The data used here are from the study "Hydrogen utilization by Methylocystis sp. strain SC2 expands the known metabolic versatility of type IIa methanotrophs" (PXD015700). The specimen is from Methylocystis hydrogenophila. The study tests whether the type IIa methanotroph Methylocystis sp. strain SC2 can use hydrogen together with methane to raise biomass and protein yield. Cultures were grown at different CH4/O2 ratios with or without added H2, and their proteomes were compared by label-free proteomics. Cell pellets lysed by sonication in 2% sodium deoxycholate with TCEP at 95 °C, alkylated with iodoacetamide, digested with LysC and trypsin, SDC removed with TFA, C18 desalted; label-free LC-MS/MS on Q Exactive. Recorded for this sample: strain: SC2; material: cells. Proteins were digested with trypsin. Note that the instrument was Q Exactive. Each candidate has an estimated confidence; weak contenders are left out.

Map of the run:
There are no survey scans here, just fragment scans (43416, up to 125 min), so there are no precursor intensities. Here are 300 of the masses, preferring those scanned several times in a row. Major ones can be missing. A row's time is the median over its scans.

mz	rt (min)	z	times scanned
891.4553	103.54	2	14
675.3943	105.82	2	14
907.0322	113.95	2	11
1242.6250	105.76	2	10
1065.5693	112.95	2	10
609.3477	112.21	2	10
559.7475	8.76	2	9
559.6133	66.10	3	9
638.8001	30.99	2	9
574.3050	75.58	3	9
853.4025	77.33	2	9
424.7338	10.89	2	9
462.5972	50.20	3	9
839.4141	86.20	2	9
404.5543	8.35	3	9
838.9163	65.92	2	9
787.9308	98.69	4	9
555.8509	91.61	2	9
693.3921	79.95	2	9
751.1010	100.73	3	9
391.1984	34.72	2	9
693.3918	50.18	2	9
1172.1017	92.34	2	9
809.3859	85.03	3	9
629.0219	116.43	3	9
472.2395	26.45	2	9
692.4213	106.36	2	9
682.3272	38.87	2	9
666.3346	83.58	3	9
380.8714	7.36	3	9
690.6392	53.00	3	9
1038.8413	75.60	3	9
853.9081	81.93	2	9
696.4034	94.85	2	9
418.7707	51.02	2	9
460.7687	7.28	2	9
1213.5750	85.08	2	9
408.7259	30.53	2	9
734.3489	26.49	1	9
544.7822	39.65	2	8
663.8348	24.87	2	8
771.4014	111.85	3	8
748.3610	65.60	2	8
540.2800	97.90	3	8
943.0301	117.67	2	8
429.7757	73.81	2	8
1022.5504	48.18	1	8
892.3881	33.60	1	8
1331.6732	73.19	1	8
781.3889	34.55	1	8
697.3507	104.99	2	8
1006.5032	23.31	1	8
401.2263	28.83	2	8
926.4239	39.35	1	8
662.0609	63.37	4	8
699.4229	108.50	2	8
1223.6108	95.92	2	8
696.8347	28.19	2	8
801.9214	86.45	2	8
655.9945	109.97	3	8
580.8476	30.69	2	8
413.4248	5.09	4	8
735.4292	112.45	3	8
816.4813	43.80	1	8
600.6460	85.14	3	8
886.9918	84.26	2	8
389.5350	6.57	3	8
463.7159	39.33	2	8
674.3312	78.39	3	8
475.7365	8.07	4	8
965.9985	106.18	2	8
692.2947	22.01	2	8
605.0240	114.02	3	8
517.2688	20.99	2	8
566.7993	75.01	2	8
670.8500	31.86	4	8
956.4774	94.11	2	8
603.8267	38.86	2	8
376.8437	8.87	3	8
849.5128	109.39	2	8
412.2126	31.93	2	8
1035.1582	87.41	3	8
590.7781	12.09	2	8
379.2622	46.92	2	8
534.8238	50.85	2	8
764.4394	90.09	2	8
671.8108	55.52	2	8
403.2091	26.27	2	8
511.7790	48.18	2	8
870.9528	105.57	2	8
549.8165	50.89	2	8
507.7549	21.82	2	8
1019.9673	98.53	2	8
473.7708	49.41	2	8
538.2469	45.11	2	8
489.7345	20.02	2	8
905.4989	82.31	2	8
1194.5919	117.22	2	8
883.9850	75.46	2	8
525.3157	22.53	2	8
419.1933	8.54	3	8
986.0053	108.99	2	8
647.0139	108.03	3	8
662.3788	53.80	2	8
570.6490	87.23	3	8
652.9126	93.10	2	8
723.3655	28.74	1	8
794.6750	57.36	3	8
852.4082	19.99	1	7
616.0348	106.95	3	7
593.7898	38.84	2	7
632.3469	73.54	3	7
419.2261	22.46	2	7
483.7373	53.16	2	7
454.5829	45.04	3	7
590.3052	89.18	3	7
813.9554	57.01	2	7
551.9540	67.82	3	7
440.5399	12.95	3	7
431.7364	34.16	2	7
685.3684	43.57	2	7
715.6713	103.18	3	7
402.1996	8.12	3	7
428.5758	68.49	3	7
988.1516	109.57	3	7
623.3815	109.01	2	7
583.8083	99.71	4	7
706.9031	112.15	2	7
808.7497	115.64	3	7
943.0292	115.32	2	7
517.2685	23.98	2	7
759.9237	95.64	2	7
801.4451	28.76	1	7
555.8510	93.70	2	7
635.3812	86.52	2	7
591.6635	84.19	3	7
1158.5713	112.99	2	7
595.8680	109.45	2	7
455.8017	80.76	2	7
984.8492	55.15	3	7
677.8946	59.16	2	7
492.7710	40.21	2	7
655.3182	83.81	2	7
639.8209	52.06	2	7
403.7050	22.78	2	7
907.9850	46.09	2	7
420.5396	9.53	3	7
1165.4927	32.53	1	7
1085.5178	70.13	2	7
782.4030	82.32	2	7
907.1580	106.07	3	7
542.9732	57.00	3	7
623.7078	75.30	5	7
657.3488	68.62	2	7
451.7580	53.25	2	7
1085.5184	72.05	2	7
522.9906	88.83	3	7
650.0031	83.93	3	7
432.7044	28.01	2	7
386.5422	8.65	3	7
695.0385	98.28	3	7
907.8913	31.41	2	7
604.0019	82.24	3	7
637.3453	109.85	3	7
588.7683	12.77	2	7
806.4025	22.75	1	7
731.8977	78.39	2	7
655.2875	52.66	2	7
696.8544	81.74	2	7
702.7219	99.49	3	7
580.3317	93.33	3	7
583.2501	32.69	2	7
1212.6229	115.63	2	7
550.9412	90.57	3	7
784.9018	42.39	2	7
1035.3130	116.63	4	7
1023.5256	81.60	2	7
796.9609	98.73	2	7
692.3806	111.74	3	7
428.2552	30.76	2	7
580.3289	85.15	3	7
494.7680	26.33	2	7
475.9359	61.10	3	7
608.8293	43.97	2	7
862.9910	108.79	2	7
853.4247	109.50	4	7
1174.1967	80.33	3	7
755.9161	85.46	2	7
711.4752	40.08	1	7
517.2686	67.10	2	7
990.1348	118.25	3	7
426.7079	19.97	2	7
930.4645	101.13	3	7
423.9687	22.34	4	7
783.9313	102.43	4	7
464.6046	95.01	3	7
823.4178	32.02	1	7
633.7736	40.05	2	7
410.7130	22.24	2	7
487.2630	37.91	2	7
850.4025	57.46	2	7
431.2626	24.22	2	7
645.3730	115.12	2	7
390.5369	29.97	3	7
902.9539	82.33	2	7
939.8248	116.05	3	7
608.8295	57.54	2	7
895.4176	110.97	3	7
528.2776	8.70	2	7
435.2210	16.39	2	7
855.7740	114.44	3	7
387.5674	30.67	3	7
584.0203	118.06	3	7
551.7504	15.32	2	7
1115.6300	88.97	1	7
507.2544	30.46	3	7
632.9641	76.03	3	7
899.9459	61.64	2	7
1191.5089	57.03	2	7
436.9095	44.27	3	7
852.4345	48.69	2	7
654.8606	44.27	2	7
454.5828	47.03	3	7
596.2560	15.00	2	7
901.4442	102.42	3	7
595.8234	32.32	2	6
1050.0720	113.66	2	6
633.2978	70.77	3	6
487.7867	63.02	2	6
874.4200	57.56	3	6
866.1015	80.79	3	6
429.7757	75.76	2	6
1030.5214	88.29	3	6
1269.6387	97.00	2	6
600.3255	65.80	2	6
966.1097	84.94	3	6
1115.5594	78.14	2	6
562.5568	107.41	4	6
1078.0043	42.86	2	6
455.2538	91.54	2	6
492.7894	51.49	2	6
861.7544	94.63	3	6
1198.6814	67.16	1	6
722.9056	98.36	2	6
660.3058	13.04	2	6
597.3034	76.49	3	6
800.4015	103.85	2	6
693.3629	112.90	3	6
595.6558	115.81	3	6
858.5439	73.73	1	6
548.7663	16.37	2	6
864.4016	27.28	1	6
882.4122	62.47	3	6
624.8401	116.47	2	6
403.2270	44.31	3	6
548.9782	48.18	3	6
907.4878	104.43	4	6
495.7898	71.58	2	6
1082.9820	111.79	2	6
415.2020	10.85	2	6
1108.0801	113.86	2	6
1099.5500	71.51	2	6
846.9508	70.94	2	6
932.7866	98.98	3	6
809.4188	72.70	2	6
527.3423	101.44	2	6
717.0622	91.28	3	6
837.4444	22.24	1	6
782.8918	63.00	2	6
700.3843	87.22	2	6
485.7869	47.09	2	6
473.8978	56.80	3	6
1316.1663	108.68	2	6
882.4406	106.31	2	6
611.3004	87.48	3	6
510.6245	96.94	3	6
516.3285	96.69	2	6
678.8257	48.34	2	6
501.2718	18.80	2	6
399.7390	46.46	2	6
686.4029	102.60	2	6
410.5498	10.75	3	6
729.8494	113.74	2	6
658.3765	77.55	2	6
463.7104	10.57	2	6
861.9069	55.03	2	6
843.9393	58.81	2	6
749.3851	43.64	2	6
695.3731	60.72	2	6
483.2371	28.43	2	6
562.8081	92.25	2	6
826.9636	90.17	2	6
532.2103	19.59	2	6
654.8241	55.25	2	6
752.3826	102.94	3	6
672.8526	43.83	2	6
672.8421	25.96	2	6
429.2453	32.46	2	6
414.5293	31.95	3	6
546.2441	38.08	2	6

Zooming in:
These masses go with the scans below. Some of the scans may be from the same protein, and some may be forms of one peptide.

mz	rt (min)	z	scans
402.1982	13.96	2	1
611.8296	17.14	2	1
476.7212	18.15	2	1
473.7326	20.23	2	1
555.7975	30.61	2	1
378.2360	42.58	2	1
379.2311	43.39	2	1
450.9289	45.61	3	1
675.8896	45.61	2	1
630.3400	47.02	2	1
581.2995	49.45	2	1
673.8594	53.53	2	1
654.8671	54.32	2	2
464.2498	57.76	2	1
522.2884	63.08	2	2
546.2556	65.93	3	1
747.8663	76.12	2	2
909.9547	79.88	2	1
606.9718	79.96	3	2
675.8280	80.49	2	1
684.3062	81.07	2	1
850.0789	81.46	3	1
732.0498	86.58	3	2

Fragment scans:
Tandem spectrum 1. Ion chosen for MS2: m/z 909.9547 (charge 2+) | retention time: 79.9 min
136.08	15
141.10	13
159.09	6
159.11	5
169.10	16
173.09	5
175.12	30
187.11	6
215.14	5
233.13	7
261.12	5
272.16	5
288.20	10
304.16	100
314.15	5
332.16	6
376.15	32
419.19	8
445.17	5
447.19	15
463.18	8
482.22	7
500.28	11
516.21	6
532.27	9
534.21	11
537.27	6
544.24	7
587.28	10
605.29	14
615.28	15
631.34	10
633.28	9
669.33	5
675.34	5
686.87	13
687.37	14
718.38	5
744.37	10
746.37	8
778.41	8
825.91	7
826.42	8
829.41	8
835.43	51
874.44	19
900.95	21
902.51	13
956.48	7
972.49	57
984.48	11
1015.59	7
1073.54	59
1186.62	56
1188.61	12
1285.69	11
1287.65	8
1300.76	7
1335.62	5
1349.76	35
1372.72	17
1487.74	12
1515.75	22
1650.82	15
Likeliest peptide: unassigned

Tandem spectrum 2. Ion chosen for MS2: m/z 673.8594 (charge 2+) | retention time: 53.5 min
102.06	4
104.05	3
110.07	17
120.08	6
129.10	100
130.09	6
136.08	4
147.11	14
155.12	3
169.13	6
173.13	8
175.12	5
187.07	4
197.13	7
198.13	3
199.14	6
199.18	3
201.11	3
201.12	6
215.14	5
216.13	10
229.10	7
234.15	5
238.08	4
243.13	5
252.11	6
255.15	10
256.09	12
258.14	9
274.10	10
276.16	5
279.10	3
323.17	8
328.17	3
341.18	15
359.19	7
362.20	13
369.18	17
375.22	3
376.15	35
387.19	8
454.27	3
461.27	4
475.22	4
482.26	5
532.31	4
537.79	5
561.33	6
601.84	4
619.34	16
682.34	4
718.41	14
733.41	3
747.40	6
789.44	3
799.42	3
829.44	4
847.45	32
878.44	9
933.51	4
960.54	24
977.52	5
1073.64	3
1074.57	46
Likeliest peptide: GSKPVMWSVVEK
Probability correct: 99%
From: Isoleucine--tRNA ligase (ileS, A0ABX6EJ98, Methylocystis rosea)
Identified fragments: immonium E (102.06) | immonium M (104.05) | y1-H2O (129.10) | y1-NH3 (130.09) | y1 (147.11) | b3-H2O (255.15) | y2-H2O (258.14) | y2 (276.16) | int(PVM) (328.17) | y3 (375.22) | y9 2+ (537.79) | y5 (561.33) | y10 2+ (601.84) | y6 (747.40) | y7 (878.44) | y9 (1074.57)

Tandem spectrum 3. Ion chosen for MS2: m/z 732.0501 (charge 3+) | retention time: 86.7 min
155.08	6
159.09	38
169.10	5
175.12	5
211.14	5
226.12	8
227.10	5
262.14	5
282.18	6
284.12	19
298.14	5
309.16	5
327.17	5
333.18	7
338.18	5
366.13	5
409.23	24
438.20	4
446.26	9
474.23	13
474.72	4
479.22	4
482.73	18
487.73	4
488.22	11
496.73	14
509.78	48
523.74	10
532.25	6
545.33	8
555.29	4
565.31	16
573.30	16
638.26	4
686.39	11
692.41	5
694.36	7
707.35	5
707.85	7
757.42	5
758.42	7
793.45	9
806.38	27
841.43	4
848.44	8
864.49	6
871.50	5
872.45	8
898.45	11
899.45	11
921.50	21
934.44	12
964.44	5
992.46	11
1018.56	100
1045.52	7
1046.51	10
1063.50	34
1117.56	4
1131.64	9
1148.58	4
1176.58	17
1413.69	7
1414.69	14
Likeliest peptide: VTHAPEGNWALPGATFVIADK
Probability correct: 99%
From: Isoleucine--tRNA ligase (ileS, A0ABX6EJ98, Methylocystis rosea)
Identified fragments: int(PG) (155.08) | immonium W (159.09) | int(AP) (169.10) | int(LP) (211.14) | int(PGA) (226.12) | int(PE) (227.10) | y2 (262.14) | int(ALP) (282.18) | int(PEG) (284.12) | int(APE) (298.14) | b6-H2O 2+ (309.16) | int(PGAT) (327.17) | y3 (333.18) | b3 (338.18) | y4 (446.26) | int(PGATF) (474.23) | b9-H2O 2+ (487.73) | b9-NH3 2+ (488.22) | b9 2+ (496.73) | y10 2+ (509.78) | b10-NH3 2+ (523.74) | b10 2+ (532.25) | y5 (545.33) | int(PGATFV) (573.30) | y7 (793.45) | b8 (806.38) | y8 (864.49) | y9 (921.50) | b9 (992.46) | y10 (1018.56) | b10 (1063.50) | y11 (1131.64) | a11 (1148.58) | b11 (1176.58)

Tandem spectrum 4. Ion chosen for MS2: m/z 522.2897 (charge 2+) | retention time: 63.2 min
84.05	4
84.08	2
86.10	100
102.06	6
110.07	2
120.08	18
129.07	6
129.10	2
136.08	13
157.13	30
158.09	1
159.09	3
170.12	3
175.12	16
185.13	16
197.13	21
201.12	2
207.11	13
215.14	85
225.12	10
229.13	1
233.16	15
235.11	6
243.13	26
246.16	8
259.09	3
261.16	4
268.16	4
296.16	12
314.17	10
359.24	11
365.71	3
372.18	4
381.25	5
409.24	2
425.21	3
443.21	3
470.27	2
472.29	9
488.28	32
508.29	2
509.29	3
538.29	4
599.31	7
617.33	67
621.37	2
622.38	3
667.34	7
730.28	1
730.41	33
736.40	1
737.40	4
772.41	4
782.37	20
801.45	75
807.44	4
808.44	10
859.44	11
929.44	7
Likeliest peptide: EIALEEIAR
Probability correct: 99%
From: Isoleucine--tRNA ligase (ileS, A0ABX6EJ98, Methylocystis rosea)
Identified fragments: immonium E-H2O (84.05) | immonium L/I (86.10) | a1 (102.06) | int(IA-CO) (157.13) | y1-NH3 (158.09) | y1 (175.12) | int(IA) (185.13) | a2 (215.14) | b2-H2O (225.12) | y2-NH3 (229.13) | b2 (243.13) | y2 (246.16) | int(EE) (259.09) | b3-H2O (296.16) | b3 (314.17) | y3 (359.24) | y6 2+ (365.71) | int(LEE) (372.18) | b4-H2O (409.24) | int(ALEE) (443.21) | y4-H2O (470.27) | y4 (488.28) | y5-H2O (599.31) | y5 (617.33) | y6 (730.41) | y7 (801.45)
Likely interfering peptide: LFDELSYR [z=2] - b2 (261.16) | y3 (425.21) | y4 (538.29) | y5 (667.34) | y6 (782.37) | y7 (929.44)

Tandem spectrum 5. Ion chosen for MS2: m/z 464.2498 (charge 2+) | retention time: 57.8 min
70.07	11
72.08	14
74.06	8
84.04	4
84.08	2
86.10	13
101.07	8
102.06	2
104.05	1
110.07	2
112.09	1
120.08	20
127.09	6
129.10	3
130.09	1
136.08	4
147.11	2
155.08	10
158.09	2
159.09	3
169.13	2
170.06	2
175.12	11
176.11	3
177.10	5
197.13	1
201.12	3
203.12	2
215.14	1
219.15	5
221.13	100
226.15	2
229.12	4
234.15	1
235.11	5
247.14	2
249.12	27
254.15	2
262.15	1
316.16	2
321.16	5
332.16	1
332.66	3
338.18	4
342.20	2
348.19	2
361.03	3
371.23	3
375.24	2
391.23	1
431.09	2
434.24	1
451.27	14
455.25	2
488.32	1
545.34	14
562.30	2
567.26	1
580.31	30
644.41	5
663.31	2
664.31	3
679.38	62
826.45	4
Likeliest peptide: TFVELYR
Probability correct: 99%
From: Isoleucine--tRNA ligase (ileS, A0ABX6EJ98, Methylocystis rosea)
Identified fragments: immonium V (72.08) | a1 (74.06) | immonium E-H2O (84.04) | immonium L/I (86.10) | immonium E (102.06) | immonium R-NH3 (112.09) | immonium F (120.08) | immonium Y (136.08) | y1-NH3 (158.09) | y1 (175.12) | int(VE-CO) (201.12) | int(FV-CO) (219.15) | a2 (221.13) | int(VE) (229.12) | int(FV) (247.14) | b2 (249.12) | y2-NH3 (321.16) | y2 (338.18) | int(VEL) (342.20) | b3 (348.19) | y3-NH3 (434.24) | y3 (451.27) | y4-H2O (562.30) | y4 (580.31) | y5 (679.38) | y6 (826.45)

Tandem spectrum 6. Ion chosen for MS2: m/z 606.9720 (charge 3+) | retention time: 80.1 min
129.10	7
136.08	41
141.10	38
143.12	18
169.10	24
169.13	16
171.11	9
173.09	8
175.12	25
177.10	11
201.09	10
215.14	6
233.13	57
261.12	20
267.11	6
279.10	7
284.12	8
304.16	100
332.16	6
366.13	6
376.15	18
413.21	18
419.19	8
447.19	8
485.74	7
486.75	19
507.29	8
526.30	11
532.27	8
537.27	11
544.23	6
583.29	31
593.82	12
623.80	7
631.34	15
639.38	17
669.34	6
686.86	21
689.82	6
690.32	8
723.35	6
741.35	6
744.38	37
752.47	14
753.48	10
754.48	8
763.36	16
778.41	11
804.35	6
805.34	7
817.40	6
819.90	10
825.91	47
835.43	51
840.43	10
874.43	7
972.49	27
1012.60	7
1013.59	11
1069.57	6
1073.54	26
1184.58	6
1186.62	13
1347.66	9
Likeliest peptide: not identified

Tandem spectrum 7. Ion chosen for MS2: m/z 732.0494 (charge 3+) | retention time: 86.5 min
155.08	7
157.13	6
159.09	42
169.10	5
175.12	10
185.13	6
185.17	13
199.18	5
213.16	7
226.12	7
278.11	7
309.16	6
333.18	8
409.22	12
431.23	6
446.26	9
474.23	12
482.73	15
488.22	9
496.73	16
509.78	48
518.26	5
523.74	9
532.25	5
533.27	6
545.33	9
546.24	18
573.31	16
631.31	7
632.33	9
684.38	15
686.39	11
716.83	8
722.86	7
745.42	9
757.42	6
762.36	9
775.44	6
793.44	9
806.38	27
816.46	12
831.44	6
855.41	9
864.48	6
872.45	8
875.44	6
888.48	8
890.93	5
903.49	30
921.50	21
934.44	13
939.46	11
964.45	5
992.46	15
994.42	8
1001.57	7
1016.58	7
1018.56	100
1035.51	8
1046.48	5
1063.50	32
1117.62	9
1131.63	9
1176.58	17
The same precursor as scan 3 and at about the same time. Shared peaks include that scan's y4, y5, y7, y8, y9, y10, y10 2+ and y11.
Likeliest peptide: VTHAPEGNWALPGATFVIADK
Probability correct: 99%
From: Isoleucine--tRNA ligase (ileS, A0ABX6EJ98, Methylocystis rosea)
Identified fragments: int(PG) (155.08) | int(AL-CO) (157.13) | immonium W (159.09) | int(AP) (169.10) | int(AL) (185.13) | int(VI-CO) (185.17) | int(VI) (213.16) | int(PGA) (226.12) | b6-H2O 2+ (309.16) | y3 (333.18) | b4 (409.22) | y4 (446.26) | b9-NH3 2+ (488.22) | b9 2+ (496.73) | y10 2+ (509.78) | b10-NH3 2+ (523.74) | b10 2+ (532.25) | y5 (545.33) | int(PGATFV) (573.31) | y7-H2O (775.44) | y7 (793.44) | b8 (806.38) | y8 (864.48) | y9-H2O (903.49) | y9 (921.50) | b9 (992.46) | y10 (1018.56) | b10-NH3 (1046.48) | b10 (1063.50) | y11 (1131.63) | b11 (1176.58)

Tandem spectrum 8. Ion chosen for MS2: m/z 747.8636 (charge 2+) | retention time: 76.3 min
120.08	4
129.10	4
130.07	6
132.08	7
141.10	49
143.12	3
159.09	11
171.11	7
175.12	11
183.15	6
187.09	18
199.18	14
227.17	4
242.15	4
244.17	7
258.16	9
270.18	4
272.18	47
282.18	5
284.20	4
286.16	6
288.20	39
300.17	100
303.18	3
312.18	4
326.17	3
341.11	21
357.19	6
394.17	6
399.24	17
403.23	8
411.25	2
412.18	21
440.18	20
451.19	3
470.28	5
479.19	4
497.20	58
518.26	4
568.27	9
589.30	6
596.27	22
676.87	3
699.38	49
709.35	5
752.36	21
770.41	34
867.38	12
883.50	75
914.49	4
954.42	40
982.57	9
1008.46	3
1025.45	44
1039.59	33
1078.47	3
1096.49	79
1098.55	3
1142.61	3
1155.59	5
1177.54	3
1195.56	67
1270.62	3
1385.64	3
Likeliest peptide: LWVAASDYADDLR
Probability correct: 99%
From: Isoleucine--tRNA ligase (ileS, A0ABX6EJ98, Methylocystis rosea)
Identified fragments: int(VA-CO) (143.12) | immonium W (159.09) | int(VA) (171.11) | y1 (175.12) | int(VAA) (242.15) | int(WV-CO) (258.16) | a2 (272.18) | int(WV) (286.16) | y2 (288.20) | b2 (300.17) | int(WVA) (357.19) | b3 (399.24) | y3 (403.23) | b4 (470.28) | y4 (518.26) | y5 (589.30) | y6 (752.36) | y7 (867.38) | y8 (954.42) | y9 (1025.45) | y10-H2O (1078.47) | y10 (1096.49) | y11-H2O (1177.54) | y11 (1195.56)

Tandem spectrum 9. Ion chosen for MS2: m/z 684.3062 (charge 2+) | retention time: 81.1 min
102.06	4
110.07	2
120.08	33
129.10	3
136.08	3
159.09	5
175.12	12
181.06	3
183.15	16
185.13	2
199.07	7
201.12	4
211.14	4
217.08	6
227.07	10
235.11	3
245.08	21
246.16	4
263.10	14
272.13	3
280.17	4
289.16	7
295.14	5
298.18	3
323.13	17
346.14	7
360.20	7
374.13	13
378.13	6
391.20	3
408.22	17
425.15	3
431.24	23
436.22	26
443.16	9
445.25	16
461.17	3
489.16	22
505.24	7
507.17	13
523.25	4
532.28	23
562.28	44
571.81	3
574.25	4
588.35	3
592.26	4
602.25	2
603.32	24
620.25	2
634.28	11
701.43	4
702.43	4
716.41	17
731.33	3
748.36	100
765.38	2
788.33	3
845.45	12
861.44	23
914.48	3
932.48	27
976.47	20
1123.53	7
Likeliest peptide: EDFDIWMANAR
Probability correct: 99%
From: Isoleucine--tRNA ligase (ileS, A0ABX6EJ98, Methylocystis rosea)
Identified fragments: a1 (102.06) | immonium F (120.08) | immonium W (159.09) | y1 (175.12) | a2 (217.08) | b2-H2O (227.07) | int(DF-CO) (235.11) | b2 (245.08) | y2 (246.16) | int(DF) (263.10) | y3 (360.20) | b3-H2O (374.13) | int(DFD) (378.13) | y4 (431.24) | b4-H2O (489.16) | b4 (507.17) | y5 (562.28) | a5 (592.26) | b5-H2O (602.25) | b5 (620.25) | y6-NH3 (731.33) | y6 (748.36) | b6-H2O (788.33) | y7 (861.44) | y8 (976.47) | y9 (1123.53)

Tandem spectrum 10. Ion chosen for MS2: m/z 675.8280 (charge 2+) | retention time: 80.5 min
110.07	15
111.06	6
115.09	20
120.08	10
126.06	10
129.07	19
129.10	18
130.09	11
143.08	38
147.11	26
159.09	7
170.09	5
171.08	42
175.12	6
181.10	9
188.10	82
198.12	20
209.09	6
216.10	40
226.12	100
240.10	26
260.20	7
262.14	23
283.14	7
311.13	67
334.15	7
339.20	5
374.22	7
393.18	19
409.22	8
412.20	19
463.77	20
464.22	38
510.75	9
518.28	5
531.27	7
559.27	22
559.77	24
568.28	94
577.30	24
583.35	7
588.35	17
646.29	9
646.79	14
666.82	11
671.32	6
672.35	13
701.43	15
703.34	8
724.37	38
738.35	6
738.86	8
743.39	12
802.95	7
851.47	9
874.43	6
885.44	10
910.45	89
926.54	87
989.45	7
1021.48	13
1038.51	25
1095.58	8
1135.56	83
Likeliest peptide: NTPQWFIAMDK
Probability correct: 99%
From: Isoleucine--tRNA ligase (ileS, A0ABX6EJ98, Methylocystis rosea)
Identified fragments: immonium F (120.08) | y1-H2O (129.10) | y1-NH3 (130.09) | y1 (147.11) | immonium W (159.09) | a2 (188.10) | int(PQ-CO) (198.12) | b2 (216.10) | int(PQ) (226.12) | y2 (262.14) | int(WF) (334.15) | y3 (393.18) | int(PQW) (412.20) | y4 (464.22) | y8-H2O 2+ (510.75) | int(WFIA) (518.28) | int(PQWF) (559.27) | y9-NH3 2+ (559.77) | y9 2+ (568.28) | y5 (577.30) | precursor-H2O 2+ (666.82) | int(PQWFI) (672.35) | y6 (724.37) | int(PQWFIA) (743.39) | y7 (910.45) | y8-NH3 (1021.48) | y8 (1038.51) | y9 (1135.56)

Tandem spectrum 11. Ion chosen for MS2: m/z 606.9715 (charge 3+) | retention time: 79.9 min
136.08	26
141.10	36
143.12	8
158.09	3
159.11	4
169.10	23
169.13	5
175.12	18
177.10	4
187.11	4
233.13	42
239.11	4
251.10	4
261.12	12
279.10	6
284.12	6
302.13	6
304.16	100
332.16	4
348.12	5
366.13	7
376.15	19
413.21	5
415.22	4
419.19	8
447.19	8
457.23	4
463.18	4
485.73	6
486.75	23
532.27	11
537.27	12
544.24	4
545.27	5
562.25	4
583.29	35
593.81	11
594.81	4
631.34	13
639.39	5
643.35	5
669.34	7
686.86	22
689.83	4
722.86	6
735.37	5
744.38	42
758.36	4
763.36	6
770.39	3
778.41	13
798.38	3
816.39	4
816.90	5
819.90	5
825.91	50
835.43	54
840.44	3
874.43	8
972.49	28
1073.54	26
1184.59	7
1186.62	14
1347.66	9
Likeliest peptide: unknown

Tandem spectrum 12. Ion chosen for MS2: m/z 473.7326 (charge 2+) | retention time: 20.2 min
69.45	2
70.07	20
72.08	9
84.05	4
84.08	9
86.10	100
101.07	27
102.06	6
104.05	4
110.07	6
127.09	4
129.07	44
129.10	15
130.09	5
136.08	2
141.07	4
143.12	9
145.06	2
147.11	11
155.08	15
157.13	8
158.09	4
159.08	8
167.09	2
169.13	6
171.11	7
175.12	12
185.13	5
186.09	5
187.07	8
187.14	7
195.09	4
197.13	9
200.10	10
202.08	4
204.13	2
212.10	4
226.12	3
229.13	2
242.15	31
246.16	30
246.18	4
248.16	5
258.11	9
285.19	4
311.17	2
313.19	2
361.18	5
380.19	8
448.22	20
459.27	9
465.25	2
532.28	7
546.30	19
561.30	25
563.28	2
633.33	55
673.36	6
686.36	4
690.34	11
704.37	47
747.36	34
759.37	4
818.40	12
Likeliest peptide: GAAGELSDAR
Probability correct: 99%
From: Isoleucine--tRNA ligase (ileS, A0ABX6EJ98, Methylocystis rosea)
Identified fragments: immonium E-H2O (84.05) | immonium L/I (86.10) | a2 (101.07) | immonium E (102.06) | b2 (129.07) | y1-NH3 (158.09) | int(GE-CO) (159.08) | y1 (175.12) | int(GE) (187.07) | b3 (200.10) | y2-NH3 (229.13) | y2 (246.16) | int(AGE) (258.11) | y3 (361.18) | y4 (448.22) | y5 (561.30) | y6 (690.34) | y7 (747.36) | y8 (818.40)
Likely interfering peptide: AGLASSGQVR [z=2] - b3 (242.15) | b4 (313.19) | y4 (459.27) | y5 (546.30) | y6 (633.33) | y7 (704.37)

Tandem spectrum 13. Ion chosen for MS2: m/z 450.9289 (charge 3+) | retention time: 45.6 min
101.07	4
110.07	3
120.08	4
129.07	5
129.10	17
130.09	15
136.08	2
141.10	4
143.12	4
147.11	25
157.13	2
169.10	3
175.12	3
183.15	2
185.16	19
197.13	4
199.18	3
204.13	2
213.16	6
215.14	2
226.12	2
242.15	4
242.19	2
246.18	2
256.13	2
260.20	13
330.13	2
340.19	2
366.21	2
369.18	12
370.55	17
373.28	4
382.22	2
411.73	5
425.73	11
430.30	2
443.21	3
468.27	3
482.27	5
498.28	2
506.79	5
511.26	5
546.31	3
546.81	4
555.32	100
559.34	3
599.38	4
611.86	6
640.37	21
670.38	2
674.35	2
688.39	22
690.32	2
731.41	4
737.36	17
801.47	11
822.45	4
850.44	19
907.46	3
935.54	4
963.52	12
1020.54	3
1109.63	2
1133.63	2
Likeliest peptide: AGLPQREPEILK
Probability correct: 99%
From: Isoleucine--tRNA ligase (ileS, A0ABX6EJ98, Methylocystis rosea)
Identified fragments: a2 (101.07) | b2 (129.07) | y1-H2O (129.10) | y1-NH3 (130.09) | y1 (147.11) | int(PQ) (226.12) | b3 (242.15) | y2-H2O (242.19) | y2 (260.20) | int(PEI) (340.19) | y9 3+ (370.55) | y3 (373.28) | int(PQR) (382.22) | y8-NH3 2+ (498.28) | y8 2+ (506.79) | int(PQRE) (511.26) | y9-H2O 2+ (546.31) | y9-NH3 2+ (546.81) | y9 2+ (555.32) | y5 (599.38) | y10 2+ (611.86) | y11 2+ (640.37) | int(PQREPE) (737.36) | y9 (1109.63)
Likely interfering peptide: VLEEALVK [z=2] - b2 (213.16) | y2 (246.18) | y4 (430.30) | y5 (559.34) | y6 (688.39) | y7 (801.47)

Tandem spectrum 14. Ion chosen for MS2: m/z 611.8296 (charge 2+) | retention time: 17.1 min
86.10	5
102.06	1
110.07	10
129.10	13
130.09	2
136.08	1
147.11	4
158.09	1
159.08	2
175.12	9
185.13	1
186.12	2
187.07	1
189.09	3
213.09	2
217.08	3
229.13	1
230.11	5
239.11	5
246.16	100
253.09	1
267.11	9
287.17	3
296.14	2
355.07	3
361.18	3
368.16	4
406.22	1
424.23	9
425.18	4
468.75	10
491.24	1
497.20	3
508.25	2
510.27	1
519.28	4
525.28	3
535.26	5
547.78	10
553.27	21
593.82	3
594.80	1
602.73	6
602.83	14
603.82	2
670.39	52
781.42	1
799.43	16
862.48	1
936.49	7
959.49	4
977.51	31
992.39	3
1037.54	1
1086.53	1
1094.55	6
Likeliest peptide: KGTHEPLVDAR
Probability correct: 99%
From: Isoleucine--tRNA ligase (ileS, A0ABX6EJ98, Methylocystis rosea)
Identified fragments: immonium L/I (86.10) | immonium E (102.06) | immonium H (110.07) | y1-NH3 (158.09) | int(GT) (159.08) | y1 (175.12) | b2 (186.12) | int(DA) (187.07) | y2-NH3 (229.13) | int(TH) (239.11) | y2 (246.16) | int(HE) (267.11) | b3 (287.17) | int(GTH) (296.14) | y3 (361.18) | int(THE) (368.16) | b4-H2O (406.22) | b4 (424.23) | int(GTHE) (425.18) | y8 2+ (468.75) | y9-H2O 2+ (510.27) | y9 2+ (519.28) | a5 (525.28) | b5-H2O (535.26) | y10 2+ (547.78) | b5 (553.27) | precursor-H2O 2+ (602.83) | y6 (670.39) | y7-H2O (781.42) | y7 (799.43) | b8 (862.48) | y8 (936.49) | b9-H2O (959.49) | b9 (977.51) | y9 (1037.54) | y10 (1094.55)

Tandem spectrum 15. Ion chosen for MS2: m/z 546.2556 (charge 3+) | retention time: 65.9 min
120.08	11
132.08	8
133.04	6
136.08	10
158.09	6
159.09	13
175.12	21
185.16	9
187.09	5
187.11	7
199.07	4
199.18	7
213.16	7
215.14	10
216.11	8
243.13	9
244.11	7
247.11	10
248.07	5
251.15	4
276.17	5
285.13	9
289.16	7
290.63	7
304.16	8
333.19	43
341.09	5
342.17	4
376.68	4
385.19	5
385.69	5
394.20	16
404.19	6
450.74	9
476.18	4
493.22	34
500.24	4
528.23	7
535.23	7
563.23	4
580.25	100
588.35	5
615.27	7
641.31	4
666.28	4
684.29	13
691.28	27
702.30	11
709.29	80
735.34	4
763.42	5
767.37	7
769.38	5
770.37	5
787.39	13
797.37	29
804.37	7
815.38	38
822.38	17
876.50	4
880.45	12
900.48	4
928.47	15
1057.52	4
Likeliest peptide: GWFHSSLLESC[Carbamidomethyl]GTR
Probability correct: 99%
From: Isoleucine--tRNA ligase (ileS, A0ABX6EJ98, Methylocystis rosea)
Identified fragments: immonium F (120.08) | immonium C(cam) (133.04) | y1-NH3 (158.09) | immonium W (159.09) | y1 (175.12) | int(LE-CO) (215.14) | a2 (216.11) | int(LE) (243.13) | b2 (244.11) | y4 2+ (247.11) | int(SC[Carbamidomethyl]) (248.07) | y2 (276.17) | int(FH) (285.13) | y5 2+ (290.63) | y3 (333.19) | y4 (493.22) | a4 (500.24) | b4 (528.23) | y5-NH3 (563.23) | y5 (580.25) | b5 (615.27) | b6-H2O (684.29) | y6-H2O (691.28) | b6 (702.30) | y6 (709.29) | a7 (787.39) | b7-H2O (797.37) | y7-H2O (804.37) | b7 (815.38) | y7 (822.38) | b8 (928.47) | b9 (1057.52)

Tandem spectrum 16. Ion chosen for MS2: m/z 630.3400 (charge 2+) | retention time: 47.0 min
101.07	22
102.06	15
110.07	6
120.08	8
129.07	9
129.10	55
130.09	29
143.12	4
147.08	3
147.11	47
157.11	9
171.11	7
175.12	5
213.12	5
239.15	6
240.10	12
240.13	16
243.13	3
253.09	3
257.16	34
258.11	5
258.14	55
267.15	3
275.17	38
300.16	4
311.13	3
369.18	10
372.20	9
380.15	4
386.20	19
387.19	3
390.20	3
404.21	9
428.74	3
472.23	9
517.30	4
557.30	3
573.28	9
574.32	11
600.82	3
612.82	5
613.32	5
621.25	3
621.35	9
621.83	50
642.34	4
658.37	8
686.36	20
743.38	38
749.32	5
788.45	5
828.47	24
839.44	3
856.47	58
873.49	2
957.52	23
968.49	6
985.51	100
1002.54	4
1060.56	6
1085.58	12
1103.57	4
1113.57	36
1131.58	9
Likeliest peptide: RWETIGLEQK
Probability correct: 99%
From: Isoleucine--tRNA ligase (ileS, A0ABX6EJ98, Methylocystis rosea)
Identified fragments: immonium Q (101.07) | immonium E (102.06) | y1-H2O (129.10) | y1-NH3 (130.09) | int(IG-CO) (143.12) | y1 (147.11) | int(IG) (171.11) | int(EQ-H2O) (240.10) | int(LE) (243.13) | y2-H2O (257.16) | int(EQ) (258.11) | y2-NH3 (258.14) | y2 (275.17) | int(GLE) (300.16) | b6 2+ (372.20) | y3-H2O (386.20) | y3-NH3 (387.19) | y3 (404.21) | b7 2+ (428.74) | b3 (472.23) | y4 (517.30) | b4 (573.28) | y5 (574.32) | precursor-NH3 2+ (621.83) | a5 (658.37) | b5 (686.36) | b6 (743.38) | y7 (788.45) | a7 (828.47) | b7-NH3 (839.44) | b7 (856.47) | a8 (957.52) | b8-NH3 (968.49) | b8 (985.51) | a9 (1085.58) | y9 (1103.57) | b9 (1113.57)

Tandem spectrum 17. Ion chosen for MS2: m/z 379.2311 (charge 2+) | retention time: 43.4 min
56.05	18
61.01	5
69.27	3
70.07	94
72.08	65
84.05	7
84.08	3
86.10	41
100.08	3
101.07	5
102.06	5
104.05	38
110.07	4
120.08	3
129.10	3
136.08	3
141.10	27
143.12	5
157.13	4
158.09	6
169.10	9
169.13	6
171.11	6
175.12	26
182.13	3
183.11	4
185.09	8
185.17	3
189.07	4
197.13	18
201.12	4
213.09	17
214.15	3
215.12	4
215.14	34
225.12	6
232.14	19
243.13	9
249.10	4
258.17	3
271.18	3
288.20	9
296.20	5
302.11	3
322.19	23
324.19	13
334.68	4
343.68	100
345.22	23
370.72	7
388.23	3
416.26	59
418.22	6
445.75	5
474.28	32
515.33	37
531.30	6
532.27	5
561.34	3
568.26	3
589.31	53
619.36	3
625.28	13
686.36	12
Likeliest peptide: ELVALGR
Probability correct: 98%
From: Isoleucine--tRNA ligase (ileS, A0ABX6EJ98, Methylocystis rosea)
Identified fragments: immonium V (72.08) | immonium E-H2O (84.05) | immonium L/I (86.10) | a1 (102.06) | y1-NH3 (158.09) | y1 (175.12) | y2-NH3 (215.12) | a2 (215.14) | b2-H2O (225.12) | y2 (232.14) | b2 (243.13) | y5 2+ (258.17) | b3-H2O (324.19) | y3 (345.22) | precursor-NH3 2+ (370.72) | y4 (416.26) | y5 (515.33)

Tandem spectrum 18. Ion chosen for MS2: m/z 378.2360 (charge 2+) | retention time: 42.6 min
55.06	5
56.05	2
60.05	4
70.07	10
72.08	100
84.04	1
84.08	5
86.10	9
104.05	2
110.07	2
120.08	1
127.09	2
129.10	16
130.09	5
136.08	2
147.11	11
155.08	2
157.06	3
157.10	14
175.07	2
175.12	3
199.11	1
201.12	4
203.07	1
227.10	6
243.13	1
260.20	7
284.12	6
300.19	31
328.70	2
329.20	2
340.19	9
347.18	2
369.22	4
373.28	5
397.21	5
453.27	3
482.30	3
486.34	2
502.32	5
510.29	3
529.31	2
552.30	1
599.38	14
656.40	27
Likeliest peptide: VGPEILK
Probability correct: 99%
From: Isoleucine--tRNA ligase (ileS, A0ABX6EJ98, Methylocystis rosea)
Identified fragments: immonium P (70.07) | immonium V (72.08) | immonium E-H2O (84.04) | immonium K-NH3 (84.08) | immonium L/I (86.10) | int(GP-CO) (127.09) | a2 (129.10) | y1-NH3 (130.09) | y1 (147.11) | int(GP) (155.08) | b2 (157.10) | int(PE-CO) (199.11) | int(PE) (227.10) | int(EI) (243.13) | y2 (260.20) | int(GPE) (284.12) | y5 2+ (300.19) | y6 2+ (328.70) | int(PEI) (340.19) | y3 (373.28) | int(GPEI) (397.21) | int(PEIL) (453.27) | y4 (502.32) | y5 (599.38) | y6 (656.40)

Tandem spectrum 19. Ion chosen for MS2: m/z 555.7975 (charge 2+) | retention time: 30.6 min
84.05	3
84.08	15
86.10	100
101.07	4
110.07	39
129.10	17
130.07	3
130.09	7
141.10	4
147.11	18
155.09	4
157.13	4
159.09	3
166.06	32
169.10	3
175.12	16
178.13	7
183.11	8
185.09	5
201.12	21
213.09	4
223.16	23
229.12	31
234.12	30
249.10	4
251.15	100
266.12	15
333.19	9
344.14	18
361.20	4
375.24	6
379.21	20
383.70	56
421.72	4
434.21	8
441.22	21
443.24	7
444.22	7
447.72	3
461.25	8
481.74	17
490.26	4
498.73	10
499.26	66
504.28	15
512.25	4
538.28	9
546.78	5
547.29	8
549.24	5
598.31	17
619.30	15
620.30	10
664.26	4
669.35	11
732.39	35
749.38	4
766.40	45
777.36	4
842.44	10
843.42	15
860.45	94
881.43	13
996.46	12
Likeliest peptide: LHQLDESIR
Probability correct: 99%
From: Isoleucine--tRNA ligase (ileS, A0ABX6EJ98, Methylocystis rosea)
Identified fragments: immonium E-H2O (84.05) | immonium L/I (86.10) | immonium Q (101.07) | immonium H (110.07) | y1 (175.12) | int(SI-H2O) (183.11) | int(SI) (201.12) | a2 (223.16) | int(LD) (229.12) | b2 (251.15) | int(HQ) (266.12) | b3-H2O (361.20) | y3 (375.24) | b3 (379.21) | y7-H2O 2+ (421.72) | y8 2+ (499.26) | y4 (504.28) | precursor-NH3 2+ (547.29) | y5 (619.30) | y6 (732.39) | y7-H2O (842.44) | y7-NH3 (843.42) | y7 (860.45)

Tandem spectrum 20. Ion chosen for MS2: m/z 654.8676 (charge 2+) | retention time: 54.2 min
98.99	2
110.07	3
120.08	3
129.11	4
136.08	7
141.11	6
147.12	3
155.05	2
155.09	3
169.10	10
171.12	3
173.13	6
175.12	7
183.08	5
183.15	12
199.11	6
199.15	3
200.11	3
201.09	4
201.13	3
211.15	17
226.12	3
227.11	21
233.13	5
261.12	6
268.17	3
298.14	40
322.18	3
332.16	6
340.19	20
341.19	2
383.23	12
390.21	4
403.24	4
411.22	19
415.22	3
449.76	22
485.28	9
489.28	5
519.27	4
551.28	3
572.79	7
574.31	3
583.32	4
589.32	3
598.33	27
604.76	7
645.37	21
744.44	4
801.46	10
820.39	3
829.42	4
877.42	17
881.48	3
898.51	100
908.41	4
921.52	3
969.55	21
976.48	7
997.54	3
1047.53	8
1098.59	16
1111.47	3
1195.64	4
Likeliest peptide: LPEAPGVGVVSQR
Probability correct: 99%
From: Isoleucine--tRNA ligase (ileS, A0ABX6EJ98, Methylocystis rosea)
Identified fragments: int(PEA) (298.14) | b3-H2O (322.18) | b3 (340.19) | a4 (383.23) | y3 (390.21) | b4 (411.22) | y9 2+ (449.76) | y10 2+ (485.28) | y4 (489.28) | int(PEAPGV) (551.28) | y12-H2O 2+ (589.32) | y12 2+ (598.33) | y6 (645.37) | y7 (744.44) | y8 (801.46) | y9-NH3 (881.48) | y9 (898.51) | y10 (969.55) | y11 (1098.59) | y12 (1195.64)

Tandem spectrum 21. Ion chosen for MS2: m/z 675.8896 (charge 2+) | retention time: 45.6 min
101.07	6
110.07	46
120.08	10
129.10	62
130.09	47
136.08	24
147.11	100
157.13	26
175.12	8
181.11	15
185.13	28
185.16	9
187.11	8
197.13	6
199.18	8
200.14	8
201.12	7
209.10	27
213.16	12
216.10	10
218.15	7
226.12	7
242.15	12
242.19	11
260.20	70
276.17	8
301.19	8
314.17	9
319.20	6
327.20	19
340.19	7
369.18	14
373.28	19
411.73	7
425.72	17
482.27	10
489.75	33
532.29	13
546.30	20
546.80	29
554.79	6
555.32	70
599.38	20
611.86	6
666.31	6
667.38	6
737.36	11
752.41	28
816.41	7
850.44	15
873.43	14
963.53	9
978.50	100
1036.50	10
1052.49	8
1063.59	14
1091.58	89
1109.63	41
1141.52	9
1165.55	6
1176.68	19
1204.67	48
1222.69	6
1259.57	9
Same neutral mass as scan 13, in a different charge state and at about the same time. The peaks in common include that scan's b3, y1, y2, y3, y5, y9, y9 2+ and y10 2+.
Likeliest peptide: AGLPQREPEILK
Probability correct: 99%
From: Isoleucine--tRNA ligase (ileS, A0ABX6EJ98, Methylocystis rosea)
Identified fragments: a2 (101.07) | y1-H2O (129.10) | y1-NH3 (130.09) | y1 (147.11) | int(PQ) (226.12) | b3 (242.15) | y2-H2O (242.19) | y2 (260.20) | int(PEI) (340.19) | y3 (373.28) | b9 2+ (489.75) | b10 2+ (546.30) | y9-NH3 2+ (546.80) | y9 2+ (555.32) | y5 (599.38) | y10 2+ (611.86) | precursor-NH3 2+ (667.38) | int(PQREPE) (737.36) | b7 (752.41) | b9 (978.50) | a10 (1063.59) | b10 (1091.58) | y9 (1109.63) | a11 (1176.68) | b11 (1204.67)

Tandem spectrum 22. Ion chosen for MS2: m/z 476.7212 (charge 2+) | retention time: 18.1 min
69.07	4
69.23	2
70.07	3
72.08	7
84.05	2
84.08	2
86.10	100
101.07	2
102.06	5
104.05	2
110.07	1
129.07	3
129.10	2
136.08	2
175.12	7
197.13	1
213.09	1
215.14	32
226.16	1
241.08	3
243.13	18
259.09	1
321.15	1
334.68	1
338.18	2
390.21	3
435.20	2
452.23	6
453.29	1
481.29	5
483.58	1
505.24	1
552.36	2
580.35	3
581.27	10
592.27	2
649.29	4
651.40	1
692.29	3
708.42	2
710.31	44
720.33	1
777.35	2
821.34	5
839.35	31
Likeliest peptide: IEEENYR
Probability correct: 99%
From: Isoleucine--tRNA ligase (ileS, A0ABX6EJ98, Methylocystis rosea)
Identified fragments: immonium E-H2O (84.05) | immonium L/I (86.10) | immonium E (102.06) | immonium Y (136.08) | y1 (175.12) | a2 (215.14) | int(EE-H2O) (241.08) | b2 (243.13) | int(EE) (259.09) | y2-NH3 (321.15) | y2 (338.18) | y3-NH3 (435.20) | y3 (452.23) | y4 (581.27) | y5-H2O (692.29) | y5 (710.31) | y6-H2O (821.34) | y6 (839.35)

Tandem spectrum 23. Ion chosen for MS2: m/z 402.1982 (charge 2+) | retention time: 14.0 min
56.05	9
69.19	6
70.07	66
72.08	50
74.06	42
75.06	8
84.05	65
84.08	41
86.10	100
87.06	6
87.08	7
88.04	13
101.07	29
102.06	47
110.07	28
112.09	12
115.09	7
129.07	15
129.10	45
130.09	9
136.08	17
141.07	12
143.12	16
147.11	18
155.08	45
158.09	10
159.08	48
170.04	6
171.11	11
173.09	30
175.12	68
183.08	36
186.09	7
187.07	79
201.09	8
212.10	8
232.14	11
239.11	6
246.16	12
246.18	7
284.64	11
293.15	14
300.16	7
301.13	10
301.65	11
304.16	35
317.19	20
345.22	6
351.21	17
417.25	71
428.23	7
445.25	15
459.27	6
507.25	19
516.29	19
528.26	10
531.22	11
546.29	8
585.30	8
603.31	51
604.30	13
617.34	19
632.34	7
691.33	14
Likeliest peptide: EAGELER
Probability correct: 99%
From: Isoleucine--tRNA ligase (ileS, A0ABX6EJ98, Methylocystis rosea)
Identified fragments: immonium E-H2O (84.05) | immonium L/I (86.10) | a1 (102.06) | immonium R-NH3 (112.09) | y1-NH3 (158.09) | a2 (173.09) | y1 (175.12) | b2-H2O (183.08) | b2 (201.09) | y5-H2O 2+ (293.15) | y2 (304.16) | y3 (417.25) | y4 (546.29) | y5-H2O (585.30) | y5 (603.31)

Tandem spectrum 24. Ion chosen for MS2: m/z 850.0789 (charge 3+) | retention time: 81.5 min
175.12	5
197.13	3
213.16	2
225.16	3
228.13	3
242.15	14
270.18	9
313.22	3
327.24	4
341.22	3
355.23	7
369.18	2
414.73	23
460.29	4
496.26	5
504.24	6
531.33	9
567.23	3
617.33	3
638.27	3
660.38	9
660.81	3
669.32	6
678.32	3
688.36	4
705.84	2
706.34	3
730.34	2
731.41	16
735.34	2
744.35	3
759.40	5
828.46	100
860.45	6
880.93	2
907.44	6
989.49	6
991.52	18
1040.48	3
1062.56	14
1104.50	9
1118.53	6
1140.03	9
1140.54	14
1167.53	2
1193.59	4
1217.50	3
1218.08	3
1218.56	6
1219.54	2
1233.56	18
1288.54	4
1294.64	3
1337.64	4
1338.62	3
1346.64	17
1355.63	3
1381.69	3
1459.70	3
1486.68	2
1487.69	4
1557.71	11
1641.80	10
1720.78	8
Likeliest peptide: unassigned

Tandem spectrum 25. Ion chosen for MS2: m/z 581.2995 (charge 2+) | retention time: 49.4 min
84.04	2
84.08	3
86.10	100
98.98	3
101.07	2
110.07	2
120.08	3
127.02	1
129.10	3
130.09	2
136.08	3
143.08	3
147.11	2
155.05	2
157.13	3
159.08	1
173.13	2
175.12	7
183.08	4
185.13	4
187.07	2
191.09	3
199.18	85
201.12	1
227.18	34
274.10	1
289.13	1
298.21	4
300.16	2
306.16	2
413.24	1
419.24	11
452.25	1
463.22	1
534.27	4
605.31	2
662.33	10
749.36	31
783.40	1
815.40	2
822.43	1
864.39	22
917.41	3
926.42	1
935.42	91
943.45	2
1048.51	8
Likeliest peptide: IIADSGADIMR
Probability correct: 99%
From: Isoleucine--tRNA ligase (ileS, A0ABX6EJ98, Methylocystis rosea)
Identified fragments: immonium L/I (86.10) | int(IA-CO) (157.13) | int(AD-CO) (159.08) | y1 (175.12) | int(IA) (185.13) | int(AD) (187.07) | a2 (199.18) | b2 (227.18) | int(ADS) (274.10) | y2-NH3 (289.13) | b3 (298.21) | int(IAD) (300.16) | y2 (306.16) | b4 (413.24) | y3 (419.24) | y4 (534.27) | y5 (605.31) | y6 (662.33) | y7 (749.36) | y8 (864.39) | y9-H2O (917.41) | y9 (935.42) | y10 (1048.51)

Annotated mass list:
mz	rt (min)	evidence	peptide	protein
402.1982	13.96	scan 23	EAGELER	ileS
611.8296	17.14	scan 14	KGTHEPLVDAR	ileS
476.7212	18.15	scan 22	IEEENYR	ileS
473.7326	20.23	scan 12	GAAGELSDAR	ileS
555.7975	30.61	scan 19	LHQLDESIR	ileS
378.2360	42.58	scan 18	VGPEILK	ileS
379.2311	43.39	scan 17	ELVALGR	ileS
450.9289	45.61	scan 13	AGLPQREPEILK	ileS
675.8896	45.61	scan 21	AGLPQREPEILK	ileS
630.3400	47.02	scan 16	RWETIGLEQK	ileS
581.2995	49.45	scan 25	IIADSGADIMR	ileS
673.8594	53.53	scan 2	GSKPVMWSVVEK	ileS
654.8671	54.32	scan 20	LPEAPGVGVVSQR	ileS
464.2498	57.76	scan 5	TFVELYR	ileS
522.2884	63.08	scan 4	EIALEEIAR	ileS
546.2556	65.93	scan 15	GWFHSSLLESC[Carbamidomethyl]GTR	ileS
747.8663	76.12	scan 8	LWVAASDYADDLR	ileS
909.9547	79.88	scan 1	no label	-
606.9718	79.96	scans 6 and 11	no label	-
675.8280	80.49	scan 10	NTPQWFIAMDK	ileS
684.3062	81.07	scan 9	EDFDIWMANAR	ileS
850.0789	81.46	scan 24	no label	-
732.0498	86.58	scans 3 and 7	VTHAPEGNWALPGATFVIADK	ileS

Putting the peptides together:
- Scans 2, 3, 4, 5, 7, 8, 9, 10, 12, 13, 14, 15, 16, 17, 18, 19, 20, 21, 22, 23 and 25: 19 peptides of Isoleucine--tRNA ligase (ileS, A0ABX6EJ98, Methylocystis rosea). These scans cover residues 26-47, 113-119, 196-207, 234-243, 273-293, 362-372, 453-463, 523-531, 571-581, 672-685, 720-757, 783-789, 795-803, 981-993 and 1028-1034 of its 1040 residues.